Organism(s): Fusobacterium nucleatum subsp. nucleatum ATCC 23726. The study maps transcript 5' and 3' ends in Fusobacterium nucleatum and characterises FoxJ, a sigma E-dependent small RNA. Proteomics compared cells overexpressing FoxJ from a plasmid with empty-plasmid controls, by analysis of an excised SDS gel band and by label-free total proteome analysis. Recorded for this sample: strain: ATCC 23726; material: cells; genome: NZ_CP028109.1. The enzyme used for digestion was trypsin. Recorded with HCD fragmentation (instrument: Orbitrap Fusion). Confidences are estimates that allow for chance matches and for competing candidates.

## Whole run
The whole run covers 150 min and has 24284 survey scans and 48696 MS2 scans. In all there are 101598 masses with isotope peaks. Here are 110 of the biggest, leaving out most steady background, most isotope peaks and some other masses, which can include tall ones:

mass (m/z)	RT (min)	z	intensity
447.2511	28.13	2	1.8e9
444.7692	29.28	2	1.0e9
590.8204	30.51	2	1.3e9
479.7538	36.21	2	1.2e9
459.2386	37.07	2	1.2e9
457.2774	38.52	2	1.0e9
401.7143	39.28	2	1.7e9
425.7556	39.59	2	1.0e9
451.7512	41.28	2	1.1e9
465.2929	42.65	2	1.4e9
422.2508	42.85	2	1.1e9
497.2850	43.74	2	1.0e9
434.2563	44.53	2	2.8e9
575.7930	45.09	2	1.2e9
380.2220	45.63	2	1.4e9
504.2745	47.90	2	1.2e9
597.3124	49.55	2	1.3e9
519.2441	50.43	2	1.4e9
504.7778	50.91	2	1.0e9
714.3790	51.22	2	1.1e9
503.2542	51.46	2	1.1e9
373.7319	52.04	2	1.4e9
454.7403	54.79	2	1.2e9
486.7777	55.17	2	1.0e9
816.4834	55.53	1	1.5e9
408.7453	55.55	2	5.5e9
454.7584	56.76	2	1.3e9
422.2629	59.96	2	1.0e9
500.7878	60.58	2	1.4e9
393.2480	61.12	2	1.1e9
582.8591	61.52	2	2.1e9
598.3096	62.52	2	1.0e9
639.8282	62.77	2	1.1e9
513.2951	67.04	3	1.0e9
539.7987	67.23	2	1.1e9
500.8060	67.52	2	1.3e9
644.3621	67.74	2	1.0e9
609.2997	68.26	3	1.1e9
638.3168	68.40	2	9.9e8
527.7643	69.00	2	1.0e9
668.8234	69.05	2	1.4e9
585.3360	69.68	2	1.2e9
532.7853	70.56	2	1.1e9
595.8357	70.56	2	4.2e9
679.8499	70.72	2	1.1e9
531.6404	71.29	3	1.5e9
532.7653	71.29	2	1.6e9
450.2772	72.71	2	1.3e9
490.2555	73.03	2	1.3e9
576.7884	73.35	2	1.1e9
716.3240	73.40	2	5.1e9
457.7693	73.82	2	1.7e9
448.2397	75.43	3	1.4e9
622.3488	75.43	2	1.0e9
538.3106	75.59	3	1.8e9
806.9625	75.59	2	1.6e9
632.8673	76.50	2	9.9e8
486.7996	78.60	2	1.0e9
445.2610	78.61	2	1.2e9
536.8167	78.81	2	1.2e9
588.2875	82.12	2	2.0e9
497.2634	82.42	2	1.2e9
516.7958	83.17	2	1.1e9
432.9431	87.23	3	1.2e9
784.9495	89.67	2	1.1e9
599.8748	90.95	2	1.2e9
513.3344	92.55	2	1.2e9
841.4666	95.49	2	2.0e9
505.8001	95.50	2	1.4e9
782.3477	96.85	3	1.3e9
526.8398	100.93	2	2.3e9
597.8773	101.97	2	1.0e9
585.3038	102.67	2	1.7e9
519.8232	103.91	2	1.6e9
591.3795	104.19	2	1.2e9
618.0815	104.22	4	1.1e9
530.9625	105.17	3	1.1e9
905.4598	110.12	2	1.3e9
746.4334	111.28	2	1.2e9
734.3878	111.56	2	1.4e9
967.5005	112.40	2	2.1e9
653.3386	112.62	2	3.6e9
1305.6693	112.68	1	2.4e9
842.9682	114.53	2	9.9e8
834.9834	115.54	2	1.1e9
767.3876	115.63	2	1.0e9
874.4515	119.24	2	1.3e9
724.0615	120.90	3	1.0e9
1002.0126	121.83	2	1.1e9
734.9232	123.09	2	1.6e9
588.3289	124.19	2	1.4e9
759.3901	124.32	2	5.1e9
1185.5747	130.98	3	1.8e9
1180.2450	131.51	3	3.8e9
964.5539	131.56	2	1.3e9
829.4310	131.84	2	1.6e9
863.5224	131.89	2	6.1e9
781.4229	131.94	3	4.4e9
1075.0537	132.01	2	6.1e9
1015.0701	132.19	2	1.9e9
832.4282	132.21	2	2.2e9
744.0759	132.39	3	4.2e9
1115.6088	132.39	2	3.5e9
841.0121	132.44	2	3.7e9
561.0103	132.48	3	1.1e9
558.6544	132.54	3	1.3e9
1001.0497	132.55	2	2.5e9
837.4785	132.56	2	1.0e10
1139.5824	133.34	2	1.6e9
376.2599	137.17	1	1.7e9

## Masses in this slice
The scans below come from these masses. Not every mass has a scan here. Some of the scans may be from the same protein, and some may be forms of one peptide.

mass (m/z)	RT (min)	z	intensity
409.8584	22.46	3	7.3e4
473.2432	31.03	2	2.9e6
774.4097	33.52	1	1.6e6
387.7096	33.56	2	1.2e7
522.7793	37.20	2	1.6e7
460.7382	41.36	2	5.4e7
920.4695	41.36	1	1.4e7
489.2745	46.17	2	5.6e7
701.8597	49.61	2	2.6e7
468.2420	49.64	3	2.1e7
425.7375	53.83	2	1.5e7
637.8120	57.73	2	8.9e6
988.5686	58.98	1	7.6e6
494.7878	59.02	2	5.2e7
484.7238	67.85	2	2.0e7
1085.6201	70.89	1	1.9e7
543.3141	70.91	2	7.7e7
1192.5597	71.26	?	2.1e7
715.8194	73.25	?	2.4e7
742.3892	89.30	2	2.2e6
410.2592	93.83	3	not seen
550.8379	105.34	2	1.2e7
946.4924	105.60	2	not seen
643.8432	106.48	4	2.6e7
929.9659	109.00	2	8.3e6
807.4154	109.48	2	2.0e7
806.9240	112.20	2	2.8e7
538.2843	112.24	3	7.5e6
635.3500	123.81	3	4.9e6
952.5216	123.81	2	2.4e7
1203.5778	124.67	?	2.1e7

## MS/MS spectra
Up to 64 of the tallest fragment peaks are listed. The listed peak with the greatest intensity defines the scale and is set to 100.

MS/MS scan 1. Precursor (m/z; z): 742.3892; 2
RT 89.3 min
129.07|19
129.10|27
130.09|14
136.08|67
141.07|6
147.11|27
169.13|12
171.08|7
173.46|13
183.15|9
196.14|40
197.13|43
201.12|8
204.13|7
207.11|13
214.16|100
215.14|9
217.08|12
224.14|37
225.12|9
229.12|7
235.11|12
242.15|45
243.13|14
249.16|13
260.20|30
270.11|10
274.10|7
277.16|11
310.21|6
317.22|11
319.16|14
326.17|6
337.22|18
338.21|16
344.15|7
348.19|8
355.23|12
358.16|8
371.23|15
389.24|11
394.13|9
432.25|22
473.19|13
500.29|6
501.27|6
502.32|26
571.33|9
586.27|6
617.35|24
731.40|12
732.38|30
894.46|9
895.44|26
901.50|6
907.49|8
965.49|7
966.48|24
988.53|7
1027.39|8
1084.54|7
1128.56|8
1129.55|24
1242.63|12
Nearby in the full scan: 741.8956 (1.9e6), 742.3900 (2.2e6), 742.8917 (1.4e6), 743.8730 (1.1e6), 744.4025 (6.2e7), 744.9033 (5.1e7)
Annotation: y1 (147.11), y2 (260.20), y3 (389.24), y4 (502.32), y5 (617.35), y6 (732.38), y7 (895.44), y8 (966.48), y9 (1129.55), y10 (1242.63), b2 (242.15), b3 (355.23), y1-H2O (129.10), y1-NH3 (130.09), y3-H2O (371.23), b2-H2O (224.14), b2-NH3 (225.12), b3-H2O (337.22), b3-NH3 (338.21), b4-H2O (500.29), b4-NH3 (501.27), b5-H2O (571.33), a2 (214.16), int(DL-CO) (201.12), int(YA-CO) (207.11), int(LE-CO) (215.14), int(DL) (229.12), int(YA) (235.11), int(LE) (243.13), int(IY-CO) (249.16), int(IY) (277.16), int(N[Deamidated]DL) (344.15), int(IYA) (348.19), int(DLE) (358.16), int(YN[Deamidated]D) (394.13), int(N[Deamidated]DLE) (473.19), Imm-Y (136.08)
Best match: QIIYAYN[Deamidated]DLELK
Probability: 98%
Protein: DNA gyrase subunit B (gyrB, D5RE78)

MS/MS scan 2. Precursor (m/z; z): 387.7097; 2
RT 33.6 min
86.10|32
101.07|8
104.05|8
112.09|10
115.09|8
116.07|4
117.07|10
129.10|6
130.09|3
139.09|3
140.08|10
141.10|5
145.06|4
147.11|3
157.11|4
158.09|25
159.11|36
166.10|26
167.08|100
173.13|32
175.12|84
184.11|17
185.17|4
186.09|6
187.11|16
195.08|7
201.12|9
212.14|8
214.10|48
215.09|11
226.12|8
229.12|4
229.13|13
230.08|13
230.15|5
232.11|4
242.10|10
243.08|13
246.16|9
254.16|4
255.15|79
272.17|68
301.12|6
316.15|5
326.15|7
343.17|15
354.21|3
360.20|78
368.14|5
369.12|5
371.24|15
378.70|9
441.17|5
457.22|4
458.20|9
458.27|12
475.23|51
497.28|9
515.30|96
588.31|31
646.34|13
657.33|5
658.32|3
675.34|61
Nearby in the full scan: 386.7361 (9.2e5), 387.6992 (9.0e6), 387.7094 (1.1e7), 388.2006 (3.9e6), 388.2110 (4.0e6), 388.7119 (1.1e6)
Annotation: y1 (175.12), y2 (246.16), y3 (360.20), y4 (475.23), y5 (588.31), y6 (675.34), b2 (187.11), y1-H2O (157.11), y1-NH3 (158.09), y2-NH3 (229.13), y3-NH3 (343.17), y4-H2O (457.22), y4-NH3 (458.20), y6-H2O (657.33), y6-NH3 (658.32), a2 (159.11), int(DNA) (301.12), int(SID) (316.15), Imm-L/I (86.10), Imm-R-NH3 (112.09)
Best match: VSIDNAR
Probability: 99%
Protein: DNA gyrase subunit B (gyrB, D5RE78)
Probable second peptide in the scan: QMGSVPR (2+), giving y2 (272.17), y3 (371.24), y4 (458.27), y5 (515.30), y6 (646.34)

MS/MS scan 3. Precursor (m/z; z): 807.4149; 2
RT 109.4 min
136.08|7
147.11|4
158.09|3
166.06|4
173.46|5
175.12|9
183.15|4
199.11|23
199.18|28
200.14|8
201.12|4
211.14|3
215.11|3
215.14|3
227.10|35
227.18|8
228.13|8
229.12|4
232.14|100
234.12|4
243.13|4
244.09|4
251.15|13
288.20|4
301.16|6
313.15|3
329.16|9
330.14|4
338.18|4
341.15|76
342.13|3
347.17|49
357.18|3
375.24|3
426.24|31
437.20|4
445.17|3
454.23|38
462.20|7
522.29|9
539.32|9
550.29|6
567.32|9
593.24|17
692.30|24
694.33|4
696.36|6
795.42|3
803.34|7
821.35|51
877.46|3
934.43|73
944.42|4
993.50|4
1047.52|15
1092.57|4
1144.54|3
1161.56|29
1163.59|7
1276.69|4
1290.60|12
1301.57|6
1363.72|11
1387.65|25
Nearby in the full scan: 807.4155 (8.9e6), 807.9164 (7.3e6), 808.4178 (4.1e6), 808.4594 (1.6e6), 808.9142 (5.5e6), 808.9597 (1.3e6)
Annotation: y1 (175.12), y2 (232.14), y3 (347.17), y4 (462.20), y5 (593.24), y6 (692.30), y7 (821.35), y8 (934.43), y9 (1047.52), y10 (1161.56), y11 (1290.60), y12 (1387.65), y12²⁺ (694.33), b2 (227.18), b5 (567.32), y1-NH3 (158.09), y2-NH3 (215.11), y3-H2O (329.16), y3-NH3 (330.14), y4-NH3 (445.17), y7-H2O (803.34), y10-NH3 (1144.54), b5-NH3 (550.29), a2 (199.18), a5 (539.32), int(LP-CO) (183.15), int(PE-CO) (199.11), int(NI-CO) (200.14), int(EV-CO) (201.12), int(LP) (211.14), int(IE-CO) (215.14), int(PE) (227.10), int(NI) (228.13), int(EV) (229.12), int(IE) (243.13), int(EN) (244.09), int(PEN) (341.15), int(ENI) (357.18), int(LPEN) (454.23), int(PENIIE) (696.36)
Best match: ILPENIIEVMDN[Deamidated]GR
Probability: 99%
Protein: DNA gyrase subunit B (gyrB, D5RE78)

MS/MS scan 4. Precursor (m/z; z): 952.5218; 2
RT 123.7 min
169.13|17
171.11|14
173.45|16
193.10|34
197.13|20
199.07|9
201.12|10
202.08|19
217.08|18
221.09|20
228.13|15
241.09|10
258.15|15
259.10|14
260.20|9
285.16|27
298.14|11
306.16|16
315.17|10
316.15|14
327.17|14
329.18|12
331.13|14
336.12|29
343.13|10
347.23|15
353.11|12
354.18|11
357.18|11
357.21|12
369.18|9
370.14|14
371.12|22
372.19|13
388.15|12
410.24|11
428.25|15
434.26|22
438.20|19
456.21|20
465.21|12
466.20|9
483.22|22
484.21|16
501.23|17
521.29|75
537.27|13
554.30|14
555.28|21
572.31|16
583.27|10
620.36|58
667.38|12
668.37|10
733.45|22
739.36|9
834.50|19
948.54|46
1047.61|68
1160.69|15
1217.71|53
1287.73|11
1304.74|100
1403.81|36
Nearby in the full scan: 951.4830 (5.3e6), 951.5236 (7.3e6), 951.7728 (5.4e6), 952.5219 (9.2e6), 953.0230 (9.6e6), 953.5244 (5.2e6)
Annotation: y2 (260.20), y3 (347.23), y4 (434.26), y5 (521.29), y6 (620.36), y7 (733.45), y8 (834.50), y9 (948.54), y10 (1047.61), y11 (1160.69), y12 (1217.71), y13 (1304.74), y14 (1403.81), b2 (171.11), b3 (285.16), b4 (372.19), b5 (501.23), y13-NH3 (1287.73), b4-H2O (354.18), b5-H2O (483.22), b5-NH3 (484.21), b6-NH3 (583.27), int(SE-H2O) (199.07), int(SL) (201.12), int(NS) (202.08), int(SE) (217.08), int(GNS-H2O) (241.09), int(SGI) (258.15), int(GNS) (259.10), int(SEV-H2O) (298.14), int(VNT) (315.17), int(SEV) (316.15), int(NTI) (329.18), int(NSE) (331.13), int(VSGI) (357.21), int(GNSE) (388.15), int(IVNT) (428.25)
Best match: LGNSEVSGIVNTIVSSSLK
Probability: 99%
Protein: DNA gyrase subunit B (gyrB, D5RE78)

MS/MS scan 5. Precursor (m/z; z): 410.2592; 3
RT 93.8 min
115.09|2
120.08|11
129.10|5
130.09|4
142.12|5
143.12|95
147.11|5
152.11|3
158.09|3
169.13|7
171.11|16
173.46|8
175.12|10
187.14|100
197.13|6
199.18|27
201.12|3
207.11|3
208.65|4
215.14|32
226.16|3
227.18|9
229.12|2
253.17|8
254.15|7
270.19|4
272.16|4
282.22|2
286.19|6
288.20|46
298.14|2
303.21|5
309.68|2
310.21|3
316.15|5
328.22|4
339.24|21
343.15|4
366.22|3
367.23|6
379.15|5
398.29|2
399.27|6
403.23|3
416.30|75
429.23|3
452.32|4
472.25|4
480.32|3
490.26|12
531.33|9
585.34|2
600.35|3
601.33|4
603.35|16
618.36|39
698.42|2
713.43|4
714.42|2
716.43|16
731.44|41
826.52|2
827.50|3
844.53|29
Annotation: y1 (147.11), y2 (303.21), y3 (416.30), y3²⁺ (208.65), y4 (531.33), y5 (618.36), y5²⁺ (309.68), y6 (731.44), y6²⁺ (366.22), y7 (844.53), b2 (171.11), b3 (272.16), y1-H2O (129.10), y1-NH3 (130.09), y2-NH3 (286.19), y3-H2O (398.29), y3-NH3 (399.27), y5-H2O (600.35), y5-NH3 (601.33), y6-H2O (713.43), y6-NH3 (714.42), y7-H2O (826.52), y7-NH3 (827.50), b3-H2O (254.15), b4-H2O (367.23), b5-H2O (480.32), a2 (143.12), int(LT-CO) (187.14), int(LT-H2O) (197.13), int(II-CO) (199.18), int(LS) (201.12), int(LT) (215.14), int(II) (227.18), int(DL) (229.12), int(LR) (270.19), int(LSD-H2O) (298.14), int(LTI-H2O) (310.21), int(LSD) (316.15), int(LTI) (328.22), int(ILSD) (429.23), int(SDLR) (472.25)
Best match: GLTIILSDLRK
Probability: 99%
Protein: DNA gyrase subunit B (gyrB, D5RE78)

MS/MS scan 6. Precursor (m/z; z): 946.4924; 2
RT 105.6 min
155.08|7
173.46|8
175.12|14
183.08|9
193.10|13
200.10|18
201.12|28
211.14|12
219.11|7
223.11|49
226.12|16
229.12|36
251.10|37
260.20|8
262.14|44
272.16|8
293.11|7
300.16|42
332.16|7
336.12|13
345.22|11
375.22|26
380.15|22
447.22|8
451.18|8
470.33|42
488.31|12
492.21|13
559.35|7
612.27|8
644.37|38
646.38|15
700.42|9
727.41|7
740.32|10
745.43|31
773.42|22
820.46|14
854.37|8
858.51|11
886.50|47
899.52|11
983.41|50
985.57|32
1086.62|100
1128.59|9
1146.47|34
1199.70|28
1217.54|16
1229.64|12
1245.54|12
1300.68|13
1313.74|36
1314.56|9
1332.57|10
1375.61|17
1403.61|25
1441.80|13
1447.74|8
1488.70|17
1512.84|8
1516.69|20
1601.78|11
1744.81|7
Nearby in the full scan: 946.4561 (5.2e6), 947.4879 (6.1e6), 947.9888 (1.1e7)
Annotation: y1 (175.12), y3 (345.22), y6 (644.37), y7 (773.42), y8 (886.50), y9 (985.57), y10 (1086.62), y11 (1199.70), y12 (1313.74), y13 (1441.80), y14 (1512.84), b2 (251.10), b3 (380.15), b4 (451.18), b15-NH3 (1601.78), a2 (223.11), int(YEAQ) (492.21)
Best match: SYEAQNITVLEGLEAVR
Probability: 99%
Protein: DNA gyrase subunit B (gyrB, D5RE78)
Probable second peptide in the scan: DIAFFATNDAQTEPLLK (2+), giving b2 (229.12), y2 (260.20), b3 (300.16), b4 (447.22), y4 (470.33), y6 (700.42), y8 (899.52), y10 (1128.59), y11 (1229.64), y12 (1300.68), y13 (1447.74)

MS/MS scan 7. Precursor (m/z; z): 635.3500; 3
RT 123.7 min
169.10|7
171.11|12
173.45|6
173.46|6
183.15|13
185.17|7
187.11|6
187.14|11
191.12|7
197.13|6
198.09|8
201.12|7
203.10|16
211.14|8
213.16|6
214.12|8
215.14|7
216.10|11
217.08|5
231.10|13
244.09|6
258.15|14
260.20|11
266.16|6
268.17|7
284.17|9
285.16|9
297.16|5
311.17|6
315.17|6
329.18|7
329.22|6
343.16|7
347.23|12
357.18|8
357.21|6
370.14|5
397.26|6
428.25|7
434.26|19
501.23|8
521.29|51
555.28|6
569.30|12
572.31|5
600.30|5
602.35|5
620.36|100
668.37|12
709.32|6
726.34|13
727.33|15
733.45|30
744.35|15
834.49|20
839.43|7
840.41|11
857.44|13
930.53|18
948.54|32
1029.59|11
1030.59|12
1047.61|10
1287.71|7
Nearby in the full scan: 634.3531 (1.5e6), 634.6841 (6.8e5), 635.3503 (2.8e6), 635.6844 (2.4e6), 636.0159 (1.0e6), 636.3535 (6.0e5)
Same neutral mass as scan 4, at another charge and at about the same time. The peaks in common include that scan's y3, y4, y5, y6, y7, y8, y9 and y10.
Annotation: y2 (260.20), y3 (347.23), y4 (434.26), y5 (521.29), y6 (620.36), y7 (733.45), y8 (834.49), y9 (948.54), y10 (1047.61), b2 (171.11), b3 (285.16), b5 (501.23), b6 (600.30), b8 (744.35), b9 (857.44), y3-H2O (329.22), y6-H2O (602.35), y9-H2O (930.53), y10-H2O (1029.59), y10-NH3 (1030.59), y13-NH3 (1287.71), b8-H2O (726.34), b8-NH3 (727.33), b9-H2O (839.43), b9-NH3 (840.41), a6 (572.31), int(VS-H2O) (169.10), int(IV-CO) (185.17), int(VS) (187.11), int(TI-CO) (187.14), int(TI-H2O) (197.13), int(NT-H2O) (198.09), int(SL) (201.12), int(IV) (213.16), int(VN) (214.12), int(TI) (215.14), int(NT) (216.10), int(SE) (217.08), int(SGI) (258.15), int(VNT-H2O) (297.16), int(NTI-H2O) (311.17), int(VNT) (315.17), int(NTI) (329.18), int(VSGI) (357.21), int(IVNT) (428.25)
Best match: LGNSEVSGIVNTIVSSSLK
Probability: 99%
Protein: DNA gyrase subunit B (gyrB, D5RE78)

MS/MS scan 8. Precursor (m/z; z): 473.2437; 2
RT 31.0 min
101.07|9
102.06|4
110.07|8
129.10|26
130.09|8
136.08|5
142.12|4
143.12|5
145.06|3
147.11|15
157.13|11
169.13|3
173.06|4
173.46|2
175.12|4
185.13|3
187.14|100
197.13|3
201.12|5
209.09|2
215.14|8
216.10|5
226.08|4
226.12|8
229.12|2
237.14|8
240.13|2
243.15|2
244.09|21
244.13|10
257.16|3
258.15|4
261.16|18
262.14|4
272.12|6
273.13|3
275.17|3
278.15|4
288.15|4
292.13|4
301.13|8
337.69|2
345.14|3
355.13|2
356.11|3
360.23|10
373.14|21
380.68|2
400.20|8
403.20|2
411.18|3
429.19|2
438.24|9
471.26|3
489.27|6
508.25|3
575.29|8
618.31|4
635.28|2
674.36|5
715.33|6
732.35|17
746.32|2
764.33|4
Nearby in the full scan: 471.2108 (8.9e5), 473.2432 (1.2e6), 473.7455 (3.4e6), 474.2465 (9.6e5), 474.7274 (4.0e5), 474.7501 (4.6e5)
Annotation: y1 (147.11), y2 (275.17), y3 (438.24), y4 (575.29), y4²⁺ (288.15), y5 (674.36), y5²⁺ (337.69), b2 (173.06), b3 (272.12), b5 (508.25), y1-H2O (129.10), y1-NH3 (130.09), y2-H2O (257.16), y2-NH3 (258.15), a2 (145.06), a3 (244.13), int(VHY) (400.20), int(HYQ) (429.19), Imm-Q (101.07), Imm-H (110.07), Imm-Y (136.08)
Best match: N[Deamidated]GVVHYQK
Probability: 98%
Protein: DNA gyrase subunit B (gyrB, D5RE78)

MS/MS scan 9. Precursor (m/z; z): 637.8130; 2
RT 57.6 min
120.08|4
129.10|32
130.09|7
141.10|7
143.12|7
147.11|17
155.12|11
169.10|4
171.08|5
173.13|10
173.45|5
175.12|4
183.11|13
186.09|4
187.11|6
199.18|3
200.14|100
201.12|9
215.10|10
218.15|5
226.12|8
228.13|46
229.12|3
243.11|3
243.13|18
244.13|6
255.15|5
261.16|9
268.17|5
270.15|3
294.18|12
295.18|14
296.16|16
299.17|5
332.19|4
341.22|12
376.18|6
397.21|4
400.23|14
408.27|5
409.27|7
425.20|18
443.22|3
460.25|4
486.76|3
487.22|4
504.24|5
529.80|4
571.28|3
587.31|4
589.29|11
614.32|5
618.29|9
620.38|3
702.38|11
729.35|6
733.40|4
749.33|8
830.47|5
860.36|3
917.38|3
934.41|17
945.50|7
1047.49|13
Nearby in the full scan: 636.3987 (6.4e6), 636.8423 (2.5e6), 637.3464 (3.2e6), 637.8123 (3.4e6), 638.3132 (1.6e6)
Annotation: y1 (147.11), y2 (261.16), y3 (376.18), y4 (504.24), y5 (618.29), y6 (749.33), y8 (934.41), y9 (1047.49), b2 (228.13), b3 (341.22), y1-H2O (129.10), y1-NH3 (130.09), y2-NH3 (244.13), y4-NH3 (487.22), y7-NH3 (860.36), y8-NH3 (917.38), a2 (200.14), int(GQ) (186.09), int(NQ) (243.11), int(LGQ) (299.17)
Best match: NILGQMNQDNK
Probability: 99%
Protein: DNA gyrase subunit B (gyrB, D5RE78)

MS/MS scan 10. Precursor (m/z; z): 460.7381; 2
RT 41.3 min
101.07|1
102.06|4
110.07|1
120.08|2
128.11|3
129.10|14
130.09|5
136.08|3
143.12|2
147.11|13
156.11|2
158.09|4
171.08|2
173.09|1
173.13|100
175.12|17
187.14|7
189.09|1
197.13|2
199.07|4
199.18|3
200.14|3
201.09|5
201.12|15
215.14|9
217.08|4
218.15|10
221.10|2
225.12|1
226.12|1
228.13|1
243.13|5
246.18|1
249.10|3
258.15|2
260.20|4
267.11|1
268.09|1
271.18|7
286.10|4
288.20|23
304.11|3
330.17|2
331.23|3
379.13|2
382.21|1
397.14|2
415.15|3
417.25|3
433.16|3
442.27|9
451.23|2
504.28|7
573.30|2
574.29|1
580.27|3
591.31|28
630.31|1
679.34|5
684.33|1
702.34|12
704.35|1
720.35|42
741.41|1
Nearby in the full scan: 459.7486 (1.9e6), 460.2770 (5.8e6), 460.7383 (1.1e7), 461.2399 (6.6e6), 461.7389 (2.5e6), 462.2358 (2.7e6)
Annotation: y1 (175.12), y2 (288.20), y3 (417.25), y4 (504.28), y5 (591.31), y6 (720.35), b2 (201.12), b3 (330.17), y1-NH3 (158.09), y2-NH3 (271.18), y5-H2O (573.30), y5-NH3 (574.29), y6-H2O (702.34), a2 (173.13), int(ES-CO) (189.09), int(ES-H2O) (199.07), int(LE-CO) (215.14), int(ES) (217.08), int(LE-H2O) (225.12), int(LE) (243.13), int(ESS-H2O) (286.10), int(ESS) (304.11), int(ESSE) (433.16), Imm-E (102.06)
Best match: SLESSEIR
Probability: 99%
Protein: DNA gyrase subunit B (gyrB, D5RE78)

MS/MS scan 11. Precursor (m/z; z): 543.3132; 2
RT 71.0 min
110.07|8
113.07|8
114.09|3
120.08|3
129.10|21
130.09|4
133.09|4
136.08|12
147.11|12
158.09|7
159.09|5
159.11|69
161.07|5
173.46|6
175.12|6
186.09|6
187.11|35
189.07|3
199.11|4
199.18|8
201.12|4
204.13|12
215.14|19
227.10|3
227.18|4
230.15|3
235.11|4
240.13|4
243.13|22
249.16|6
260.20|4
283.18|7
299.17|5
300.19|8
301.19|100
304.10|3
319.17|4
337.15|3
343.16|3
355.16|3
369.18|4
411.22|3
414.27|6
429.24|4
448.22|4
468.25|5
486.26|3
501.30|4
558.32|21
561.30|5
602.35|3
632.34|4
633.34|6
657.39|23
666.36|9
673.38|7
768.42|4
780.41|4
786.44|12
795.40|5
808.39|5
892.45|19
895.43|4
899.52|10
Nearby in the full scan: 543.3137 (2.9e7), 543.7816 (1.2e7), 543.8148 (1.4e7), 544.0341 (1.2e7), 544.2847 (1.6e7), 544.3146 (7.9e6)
Annotation: y1 (147.11), y2 (204.13), y3 (301.19), y4 (414.27), y5 (501.30), y6 (558.32), y7 (657.39), y8 (786.44), y9 (899.52), b2 (187.11), b3 (300.19), b4 (429.24), y1-H2O (129.10), y1-NH3 (130.09), y3-H2O (283.18), y8-H2O (768.42), b4-H2O (411.22), a2 (159.11), int(SL) (201.12), int(LE-CO) (215.14), int(LE) (243.13)
Best match: SVLEVGSLPGK
Probability: 99%
Protein: DNA gyrase subunit B (gyrB, D5RE78)
Probable second peptide in the scan: GMDFAIESGR (2+), giving y1 (175.12), b2 (189.07), b3 (304.10), y3 (319.17), y4 (448.22), y5 (561.30), y6 (632.34)

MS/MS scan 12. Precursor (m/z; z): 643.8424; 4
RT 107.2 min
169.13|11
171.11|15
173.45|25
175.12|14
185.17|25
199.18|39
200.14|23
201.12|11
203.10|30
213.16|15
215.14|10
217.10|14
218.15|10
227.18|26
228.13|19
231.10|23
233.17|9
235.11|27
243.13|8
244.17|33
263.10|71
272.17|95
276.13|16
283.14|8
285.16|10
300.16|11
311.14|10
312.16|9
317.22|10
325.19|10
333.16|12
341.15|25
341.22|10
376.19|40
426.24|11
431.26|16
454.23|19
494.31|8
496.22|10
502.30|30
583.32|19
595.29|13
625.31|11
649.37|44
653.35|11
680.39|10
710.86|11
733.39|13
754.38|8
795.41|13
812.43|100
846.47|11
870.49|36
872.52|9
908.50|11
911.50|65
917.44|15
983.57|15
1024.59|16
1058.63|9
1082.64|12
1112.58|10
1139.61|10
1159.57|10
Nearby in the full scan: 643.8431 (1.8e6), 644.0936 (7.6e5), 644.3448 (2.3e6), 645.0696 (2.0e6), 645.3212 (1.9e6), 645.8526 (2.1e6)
Annotation: y2 (244.17), y4 (494.31), y12²⁺ (653.35), y13²⁺ (710.86), b2 (227.18), b6 (680.39), a2 (199.18)
Best match: ILPENIIEVMDN[Deamidated]GRGIPTDIHPK
Probability: 60%
Runners-up: anything else [40%]
Protein: DNA gyrase subunit B (gyrB, D5RE78), if the peptide is right

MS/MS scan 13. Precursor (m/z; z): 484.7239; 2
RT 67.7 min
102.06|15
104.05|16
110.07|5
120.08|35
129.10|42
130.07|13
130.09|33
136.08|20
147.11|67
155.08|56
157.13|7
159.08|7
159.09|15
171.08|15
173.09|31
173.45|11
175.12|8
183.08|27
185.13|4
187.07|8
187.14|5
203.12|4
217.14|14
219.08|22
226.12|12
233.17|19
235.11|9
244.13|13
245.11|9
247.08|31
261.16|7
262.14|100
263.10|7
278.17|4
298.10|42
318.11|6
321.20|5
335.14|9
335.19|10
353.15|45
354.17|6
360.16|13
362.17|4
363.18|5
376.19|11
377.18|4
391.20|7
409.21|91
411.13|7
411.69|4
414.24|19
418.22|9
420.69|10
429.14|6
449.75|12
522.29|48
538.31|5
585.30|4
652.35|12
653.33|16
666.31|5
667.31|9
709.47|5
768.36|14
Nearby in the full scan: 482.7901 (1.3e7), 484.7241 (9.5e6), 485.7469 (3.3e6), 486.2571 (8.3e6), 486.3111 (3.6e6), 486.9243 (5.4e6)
Annotation: y1 (147.11), y2 (262.14), y3 (409.21), y4 (522.29), y5 (653.33), y6 (768.36), y1-H2O (129.10), y1-NH3 (130.09), y2-H2O (244.13), y2-NH3 (245.11), y3-H2O (391.20), y7-NH3²⁺ (411.69), b2-H2O (183.08), b3-H2O (298.10), b4-H2O (429.14), a1 (102.06), a2 (173.09), int(AD-CO) (159.08), int(AD) (187.07), int(DM-CO) (219.08), int(LF-CO) (233.17), int(FD-CO) (235.11), int(DM) (247.08), int(LF) (261.16), int(FD) (263.10), int(ADM) (318.11), int(DML) (360.16), int(LFD) (376.19), Imm-M (104.05), Imm-F (120.08)
Best match: EADMLFDK
Probability: 99%
Protein: DNA gyrase subunit B (gyrB, D5RE78)

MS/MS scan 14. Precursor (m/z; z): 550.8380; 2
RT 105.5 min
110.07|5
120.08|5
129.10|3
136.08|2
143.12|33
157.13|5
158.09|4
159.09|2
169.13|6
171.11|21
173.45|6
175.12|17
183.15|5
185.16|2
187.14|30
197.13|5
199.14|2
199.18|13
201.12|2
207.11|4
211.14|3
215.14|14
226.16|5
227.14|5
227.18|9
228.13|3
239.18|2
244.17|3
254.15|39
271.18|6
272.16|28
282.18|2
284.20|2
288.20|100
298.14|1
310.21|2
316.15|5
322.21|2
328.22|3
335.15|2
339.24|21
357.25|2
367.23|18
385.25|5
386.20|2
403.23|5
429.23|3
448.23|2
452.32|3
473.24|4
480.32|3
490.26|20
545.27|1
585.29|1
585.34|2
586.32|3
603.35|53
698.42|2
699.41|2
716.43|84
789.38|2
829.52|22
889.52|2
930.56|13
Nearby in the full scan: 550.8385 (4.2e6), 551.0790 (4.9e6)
Relative to scan 5, the neutral mass is about 128.09 Da lighter. Shared peaks include that scan's b2 and b3. Moved by the same mass: that scan's y2 to 175.12 (y1 here), y3 to 288.20 (y2 here), y4 to 403.23 (y3 here), y5 to 490.26 (y4 here), y6 to 603.35 (y5 here).
Annotation: y1 (175.12), y2 (288.20), y3 (403.23), y4 (490.26), y5 (603.35), y6 (716.43), y7 (829.52), y8 (930.56), b2 (171.11), b3 (272.16), b4 (385.25), y1-NH3 (158.09), y2-NH3 (271.18), y3-NH3 (386.20), y4-NH3 (473.24), y5-H2O (585.34), y5-NH3 (586.32), y6-H2O (698.42), y6-NH3 (699.41), b3-H2O (254.15), b4-H2O (367.23), b5-H2O (480.32), a2 (143.12), a3 (244.17), a4 (357.25), int(LT-CO) (187.14), int(LT-H2O) (197.13), int(II-CO) (199.18), int(LS) (201.12), int(LT) (215.14), int(II) (227.18), int(LSD-H2O) (298.14), int(LTI-H2O) (310.21), int(LSD) (316.15), int(LTI) (328.22), int(ILSD) (429.23)
Best match: GLTIILSDLR
Probability: 99%
Protein: DNA gyrase subunit B (gyrB, D5RE78)

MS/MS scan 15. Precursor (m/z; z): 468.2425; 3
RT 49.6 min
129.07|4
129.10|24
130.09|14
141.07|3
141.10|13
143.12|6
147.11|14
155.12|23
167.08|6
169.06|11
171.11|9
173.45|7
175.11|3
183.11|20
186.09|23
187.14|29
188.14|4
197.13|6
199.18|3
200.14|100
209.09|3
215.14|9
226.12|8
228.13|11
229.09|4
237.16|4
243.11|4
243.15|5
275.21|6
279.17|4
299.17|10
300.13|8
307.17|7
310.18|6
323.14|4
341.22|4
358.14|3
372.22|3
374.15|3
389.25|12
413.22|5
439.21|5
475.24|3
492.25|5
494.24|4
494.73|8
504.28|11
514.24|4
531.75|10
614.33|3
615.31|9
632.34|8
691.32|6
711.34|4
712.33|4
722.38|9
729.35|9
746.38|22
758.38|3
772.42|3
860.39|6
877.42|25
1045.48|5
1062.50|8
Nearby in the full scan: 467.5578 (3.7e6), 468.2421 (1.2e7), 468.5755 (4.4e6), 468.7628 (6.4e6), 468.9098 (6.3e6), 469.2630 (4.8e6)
Against scan 9, the neutral mass is about 128.09 Da heavier. Shared peaks include scan 9's b2, b3 and y1. Shifted by that mass: that scan's y2 to 389.25 (y3 here), y3 to 504.28 (y4 here), y4 to 632.34 (y5 here), y5 to 746.38 (y6 here), y6 to 877.42 (y7 here).
Annotation: y1 (147.11), y2 (275.21), y3 (389.25), y4 (504.28), y5 (632.34), y6 (746.38), y7 (877.42), y7²⁺ (439.21), y9 (1062.50), y9²⁺ (531.75), b2 (228.13), b3 (341.22), y1-H2O (129.10), y1-NH3 (130.09), y3-NH3 (372.22), y5-H2O (614.33), y5-NH3 (615.31), y6-NH3 (729.35), y7-NH3 (860.39), y8-H2O²⁺ (494.24), y8-NH3²⁺ (494.73), y9-NH3 (1045.48), a2 (200.14), int(LG-CO) (143.12), int(LG) (171.11), int(GQ) (186.09), int(NQ) (243.11), int(NK) (243.15), int(LGQ) (299.17), int(NQD) (358.14), int(QMN) (374.15)
Best match: NILGQMNQDNKK
Probability: 99%
Protein: DNA gyrase subunit B (gyrB, D5RE78)

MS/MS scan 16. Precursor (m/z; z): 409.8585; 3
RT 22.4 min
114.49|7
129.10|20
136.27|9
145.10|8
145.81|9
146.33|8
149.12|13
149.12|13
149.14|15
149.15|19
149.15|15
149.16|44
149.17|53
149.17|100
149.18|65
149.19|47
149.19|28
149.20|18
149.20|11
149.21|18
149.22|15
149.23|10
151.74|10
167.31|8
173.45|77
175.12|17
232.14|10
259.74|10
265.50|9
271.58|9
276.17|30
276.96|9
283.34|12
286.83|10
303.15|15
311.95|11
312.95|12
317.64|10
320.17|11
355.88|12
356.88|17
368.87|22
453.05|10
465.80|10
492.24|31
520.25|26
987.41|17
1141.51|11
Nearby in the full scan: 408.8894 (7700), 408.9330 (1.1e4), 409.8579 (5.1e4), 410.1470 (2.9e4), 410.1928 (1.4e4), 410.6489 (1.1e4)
Annotation: y1 (175.12), y2 (276.17), y4 (492.24), b2 (320.17), b4 (520.25), b2-NH3 (303.15)
Best match: YRAESESETR
Probability: 85%
Runners-up: anything else [15%]
Protein: Lipoprotein (HMPREF0397_1056, D5RCX1)

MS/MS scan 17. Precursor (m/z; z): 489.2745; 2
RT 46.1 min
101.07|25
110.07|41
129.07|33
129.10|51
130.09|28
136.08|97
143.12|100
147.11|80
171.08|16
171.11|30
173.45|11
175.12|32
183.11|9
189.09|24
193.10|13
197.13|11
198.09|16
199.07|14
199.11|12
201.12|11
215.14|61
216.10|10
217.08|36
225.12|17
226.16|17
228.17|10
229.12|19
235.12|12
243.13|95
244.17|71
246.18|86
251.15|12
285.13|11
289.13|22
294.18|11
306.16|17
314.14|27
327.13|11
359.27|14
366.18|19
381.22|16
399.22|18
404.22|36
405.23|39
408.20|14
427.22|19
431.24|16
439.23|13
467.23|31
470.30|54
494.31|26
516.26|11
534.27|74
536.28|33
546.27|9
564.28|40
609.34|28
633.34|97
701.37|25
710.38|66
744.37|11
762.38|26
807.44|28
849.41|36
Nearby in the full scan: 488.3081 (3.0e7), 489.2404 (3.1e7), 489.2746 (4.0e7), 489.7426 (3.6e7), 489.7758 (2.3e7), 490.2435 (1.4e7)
Annotation: y1 (147.11), y2 (244.17), y3 (381.22), y4 (494.31), y5 (609.34), y6 (710.38), y7 (807.44), y7²⁺ (404.22), b2 (171.11), y1-H2O (129.10), y1-NH3 (130.09), y2-H2O (226.16), a2 (143.12), int(PTD) (314.14), int(DIH) (366.18), int(IPTD) (427.22), int(TDIH) (467.23), int(PTDIH) (564.28), Imm-H (110.07)
Best match: GIPTDIHPK
Probability: 99%
Protein: DNA gyrase subunit B (gyrB, D5RE78)
Probable second peptide in the scan: GASEVEVMR (2+), giving b2 (129.07), y1 (175.12), b3 (216.10), y2 (306.16), y3 (405.23), y4 (534.27), y5 (633.34), y6 (762.38), y7 (849.41)

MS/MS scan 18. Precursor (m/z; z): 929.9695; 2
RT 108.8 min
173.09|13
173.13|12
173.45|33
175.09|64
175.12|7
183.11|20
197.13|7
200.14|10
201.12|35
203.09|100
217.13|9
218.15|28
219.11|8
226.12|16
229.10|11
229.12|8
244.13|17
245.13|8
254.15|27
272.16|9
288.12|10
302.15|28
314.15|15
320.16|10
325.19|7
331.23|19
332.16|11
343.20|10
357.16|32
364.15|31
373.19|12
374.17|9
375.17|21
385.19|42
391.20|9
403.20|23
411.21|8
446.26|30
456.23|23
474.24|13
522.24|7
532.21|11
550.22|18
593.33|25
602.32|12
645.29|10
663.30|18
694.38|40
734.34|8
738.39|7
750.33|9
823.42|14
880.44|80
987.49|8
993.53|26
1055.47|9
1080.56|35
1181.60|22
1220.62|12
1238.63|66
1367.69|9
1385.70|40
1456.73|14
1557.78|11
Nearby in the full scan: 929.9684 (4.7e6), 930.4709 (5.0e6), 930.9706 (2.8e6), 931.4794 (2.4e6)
Annotation: y2 (218.15), y3 (331.23), y4 (446.26), y5 (593.33), y6 (694.38), y7 (823.42), y8 (880.44), y9 (993.53), y10 (1080.56), y11 (1181.60), y12 (1238.63), y13 (1385.70), y14 (1456.73), y15 (1557.78), b2 (203.09), b3 (302.15), b4 (403.20), b5 (474.24), y2-H2O (200.14), y2-NH3 (201.12), y12-H2O (1220.62), y13-H2O (1367.69), b4-H2O (385.19), b5-H2O (456.23), a2 (175.09), int(TA) (173.09), int(AF) (219.11), int(DI) (229.12), int(VTA-H2O) (254.15), int(VTA) (272.16), int(GET) (288.12), int(MVT-H2O) (314.15), int(TAF) (320.16), int(MVT) (332.16), int(TFD) (364.15)
Best match: AMVTAFGTSIGETFDIAK
Probability: 99%
Protein: DNA gyrase subunit B (gyrB, D5RE78)

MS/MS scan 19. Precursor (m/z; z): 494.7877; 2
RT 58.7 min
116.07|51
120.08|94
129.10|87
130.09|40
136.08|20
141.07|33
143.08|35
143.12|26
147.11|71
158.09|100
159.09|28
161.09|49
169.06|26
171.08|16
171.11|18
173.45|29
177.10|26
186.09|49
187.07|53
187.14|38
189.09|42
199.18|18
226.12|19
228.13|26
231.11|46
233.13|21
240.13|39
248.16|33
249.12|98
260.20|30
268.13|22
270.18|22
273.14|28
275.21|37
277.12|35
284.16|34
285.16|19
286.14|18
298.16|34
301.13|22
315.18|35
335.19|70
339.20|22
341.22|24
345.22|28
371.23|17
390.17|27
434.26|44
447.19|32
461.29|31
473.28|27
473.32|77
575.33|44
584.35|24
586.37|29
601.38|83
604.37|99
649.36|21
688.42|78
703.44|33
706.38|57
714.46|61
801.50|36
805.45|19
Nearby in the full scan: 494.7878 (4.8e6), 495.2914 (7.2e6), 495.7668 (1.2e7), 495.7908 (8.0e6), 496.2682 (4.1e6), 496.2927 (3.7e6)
Annotation: y1 (147.11), y2 (248.16), y3 (335.19), y4 (434.26), y6 (604.37), y7 (703.44), b2 (187.07), b3 (286.14), y1-H2O (129.10), y1-NH3 (130.09), b2-H2O (169.06), b3-H2O (268.13), int(VGI) (270.18)
Best match: EGVVGIVSTK
Probability: 99%
Protein: DNA gyrase subunit B (gyrB, D5RE78)

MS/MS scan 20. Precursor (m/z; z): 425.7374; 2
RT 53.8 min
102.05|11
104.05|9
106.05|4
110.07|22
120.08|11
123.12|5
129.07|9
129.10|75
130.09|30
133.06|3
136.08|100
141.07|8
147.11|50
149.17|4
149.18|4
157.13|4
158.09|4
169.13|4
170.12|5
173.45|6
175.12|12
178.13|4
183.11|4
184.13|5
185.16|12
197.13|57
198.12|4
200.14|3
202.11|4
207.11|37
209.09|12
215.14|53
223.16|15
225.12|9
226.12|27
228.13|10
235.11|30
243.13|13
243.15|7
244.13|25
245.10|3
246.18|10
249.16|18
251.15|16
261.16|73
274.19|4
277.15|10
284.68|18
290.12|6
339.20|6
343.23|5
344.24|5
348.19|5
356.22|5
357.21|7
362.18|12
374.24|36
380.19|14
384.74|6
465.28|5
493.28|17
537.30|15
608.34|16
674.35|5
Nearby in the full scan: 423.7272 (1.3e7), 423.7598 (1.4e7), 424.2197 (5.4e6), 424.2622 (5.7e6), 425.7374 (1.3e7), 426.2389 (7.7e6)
Annotation: y1 (147.11), y2 (261.16), y3 (374.24), y4 (537.30), y5 (608.34), b2 (243.13), y1-H2O (129.10), y1-NH3 (130.09), y2-H2O (243.15), y2-NH3 (244.13), y3-NH3 (357.21), b2-H2O (225.12), a1 (102.05), a2 (215.14), int(LN-CO) (200.14), int(AY-CO) (207.11), int(LN) (228.13), int(AY) (235.11), int(YL-CO) (249.16), int(YL) (277.15), int(LAY) (348.19), Imm-Y (136.08)
Best match: ELAYLNK
Probability: 85%
Runners-up: anything else [15%]
Protein: DNA gyrase subunit B (gyrB, D5RE78)

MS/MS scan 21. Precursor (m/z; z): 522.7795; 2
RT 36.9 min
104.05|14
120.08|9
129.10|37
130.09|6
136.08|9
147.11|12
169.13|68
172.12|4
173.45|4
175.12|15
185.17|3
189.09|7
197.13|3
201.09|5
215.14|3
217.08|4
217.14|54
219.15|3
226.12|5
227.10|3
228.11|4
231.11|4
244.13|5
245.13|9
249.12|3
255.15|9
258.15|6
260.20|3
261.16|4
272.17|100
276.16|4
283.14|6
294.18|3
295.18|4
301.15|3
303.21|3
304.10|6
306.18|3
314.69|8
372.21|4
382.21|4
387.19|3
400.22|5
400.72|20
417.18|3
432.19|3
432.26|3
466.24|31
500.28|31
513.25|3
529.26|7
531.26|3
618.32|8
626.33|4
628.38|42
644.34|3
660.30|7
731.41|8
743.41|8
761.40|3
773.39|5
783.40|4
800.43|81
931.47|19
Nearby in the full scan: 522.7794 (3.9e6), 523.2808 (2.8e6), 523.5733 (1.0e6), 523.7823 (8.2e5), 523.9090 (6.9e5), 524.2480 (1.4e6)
Annotation: y1 (175.12), y2 (272.17), y4 (500.28), y5 (628.38), y5²⁺ (314.69), y6 (743.41), y6²⁺ (372.21), y7 (800.43), y7²⁺ (400.72), y8 (931.47), y8²⁺ (466.24), b2 (245.13), b4 (417.18), b6 (644.34), b7 (773.39), y2-NH3 (255.15), y5-NH3²⁺ (306.18), y7-NH3 (783.40), b6-H2O (626.33), a2 (217.14), int(EP) (227.10), int(DK) (244.13), int(GDK) (301.15), int(MGD) (304.10), int(GDKV) (400.22), int(MGDK) (432.19), Imm-M (104.05)
Best match: LMGDKVEPR
Probability: 99%
Protein: DNA gyrase subunit B (gyrB, D5RE78)

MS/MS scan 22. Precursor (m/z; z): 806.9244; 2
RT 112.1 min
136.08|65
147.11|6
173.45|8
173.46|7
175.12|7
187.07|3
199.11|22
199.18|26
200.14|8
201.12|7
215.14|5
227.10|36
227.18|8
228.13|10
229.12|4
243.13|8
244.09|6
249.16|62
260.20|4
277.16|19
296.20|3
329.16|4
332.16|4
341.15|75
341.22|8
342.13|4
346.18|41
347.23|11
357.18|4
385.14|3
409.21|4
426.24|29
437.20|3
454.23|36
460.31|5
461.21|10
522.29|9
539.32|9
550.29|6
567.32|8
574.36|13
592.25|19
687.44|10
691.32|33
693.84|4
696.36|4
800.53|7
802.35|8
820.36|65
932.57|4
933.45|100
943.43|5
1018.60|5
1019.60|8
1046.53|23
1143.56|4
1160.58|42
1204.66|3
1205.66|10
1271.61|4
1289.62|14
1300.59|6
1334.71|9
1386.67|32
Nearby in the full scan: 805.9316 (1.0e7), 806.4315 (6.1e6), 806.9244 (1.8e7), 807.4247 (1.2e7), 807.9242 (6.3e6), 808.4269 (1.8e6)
Compared with scan 3, the neutral mass is about 0.98 Da lighter. The peaks in common include that scan's b2, b5 and y1. Shifted by that mass: that scan's y3 to 346.18, y4 to 461.21, y5 to 592.25, y6 to 691.32, y7 to 820.36.
Annotation: y1 (175.12), y3 (346.18), y4 (461.21), y5 (592.25), y6 (691.32), y7 (820.36), y8 (933.45), y9 (1046.53), y10 (1160.58), y11 (1289.62), y12 (1386.67), y12²⁺ (693.84), b2 (227.18), b5 (567.32), y3-NH3 (329.16), y7-H2O (802.35), y10-NH3 (1143.56), y11-H2O (1271.61), b5-NH3 (550.29), a2 (199.18), a5 (539.32), int(PE-CO) (199.11), int(NI-CO) (200.14), int(EV-CO) (201.12), int(IE-CO) (215.14), int(PE) (227.10), int(NI) (228.13), int(EV) (229.12), int(IE) (243.13), int(EN) (244.09), int(PEN) (341.15), int(NII) (341.22), int(ENI) (357.18), int(LPEN) (454.23), int(PENIIE) (696.36)
Best match: ILPENIIEVMDNGR
Probability: 99%
Protein: DNA gyrase subunit B (gyrB, D5RE78)

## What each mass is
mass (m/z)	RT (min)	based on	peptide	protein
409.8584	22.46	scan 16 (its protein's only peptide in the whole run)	YRAESESETR	Lipoprotein (D5RCX1) (rests on one peptide)
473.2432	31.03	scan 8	N[Deamidated]GVVHYQK	gyrB
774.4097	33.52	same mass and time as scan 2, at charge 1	VSIDNAR	gyrB
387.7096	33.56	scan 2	VSIDNAR	gyrB
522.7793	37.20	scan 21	LMGDKVEPR	gyrB
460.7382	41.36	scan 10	SLESSEIR	gyrB
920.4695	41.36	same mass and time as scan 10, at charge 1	SLESSEIR	gyrB
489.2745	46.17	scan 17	GIPTDIHPK	gyrB
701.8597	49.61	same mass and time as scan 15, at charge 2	NILGQMNQDNKK	gyrB
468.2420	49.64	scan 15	NILGQMNQDNKK	gyrB
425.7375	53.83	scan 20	ELAYLNK	gyrB
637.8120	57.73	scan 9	NILGQMNQDNK	gyrB
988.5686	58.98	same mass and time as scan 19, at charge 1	EGVVGIVSTK	gyrB
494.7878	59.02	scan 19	EGVVGIVSTK	gyrB
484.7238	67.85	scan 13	EADMLFDK	gyrB
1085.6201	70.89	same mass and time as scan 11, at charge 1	SVLEVGSLPGK	gyrB
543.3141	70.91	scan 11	SVLEVGSLPGK	gyrB
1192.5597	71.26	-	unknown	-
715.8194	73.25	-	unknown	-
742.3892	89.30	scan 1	QIIYAYN[Deamidated]DLELK	gyrB
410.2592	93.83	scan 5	GLTIILSDLRK	gyrB
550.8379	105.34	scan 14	GLTIILSDLR	gyrB
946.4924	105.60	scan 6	SYEAQNITVLEGLEAVR	gyrB
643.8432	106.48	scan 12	ILPENIIEVMDN[Deamidated]GRGIPTDIHPK (uncertain)	gyrB, if the peptide is right
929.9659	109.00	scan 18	AMVTAFGTSIGETFDIAK	gyrB
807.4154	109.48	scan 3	ILPENIIEVMDN[Deamidated]GR	gyrB
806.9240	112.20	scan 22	ILPENIIEVMDNGR	gyrB
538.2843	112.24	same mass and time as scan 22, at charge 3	ILPENIIEVMDNGR	gyrB
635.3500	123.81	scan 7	LGNSEVSGIVNTIVSSSLK	gyrB
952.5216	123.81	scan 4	LGNSEVSGIVNTIVSSSLK	gyrB
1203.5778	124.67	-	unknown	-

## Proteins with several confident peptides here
- Scans 1, 2, 3, 4, 5, 6, 7, 8, 9, 10, 11, 13, 14, 15, 17, 18, 19, 20, 21 and 22: 18 peptides of DNA gyrase subunit B (gyrB, D5RE78). These scans cover residues 6-22, 64-86, 138-145, 195-212, 321-330, 344-362, 400-410, 465-490, 545-568 and 600-623 of its 639 residues. Scan 12 may belong here too.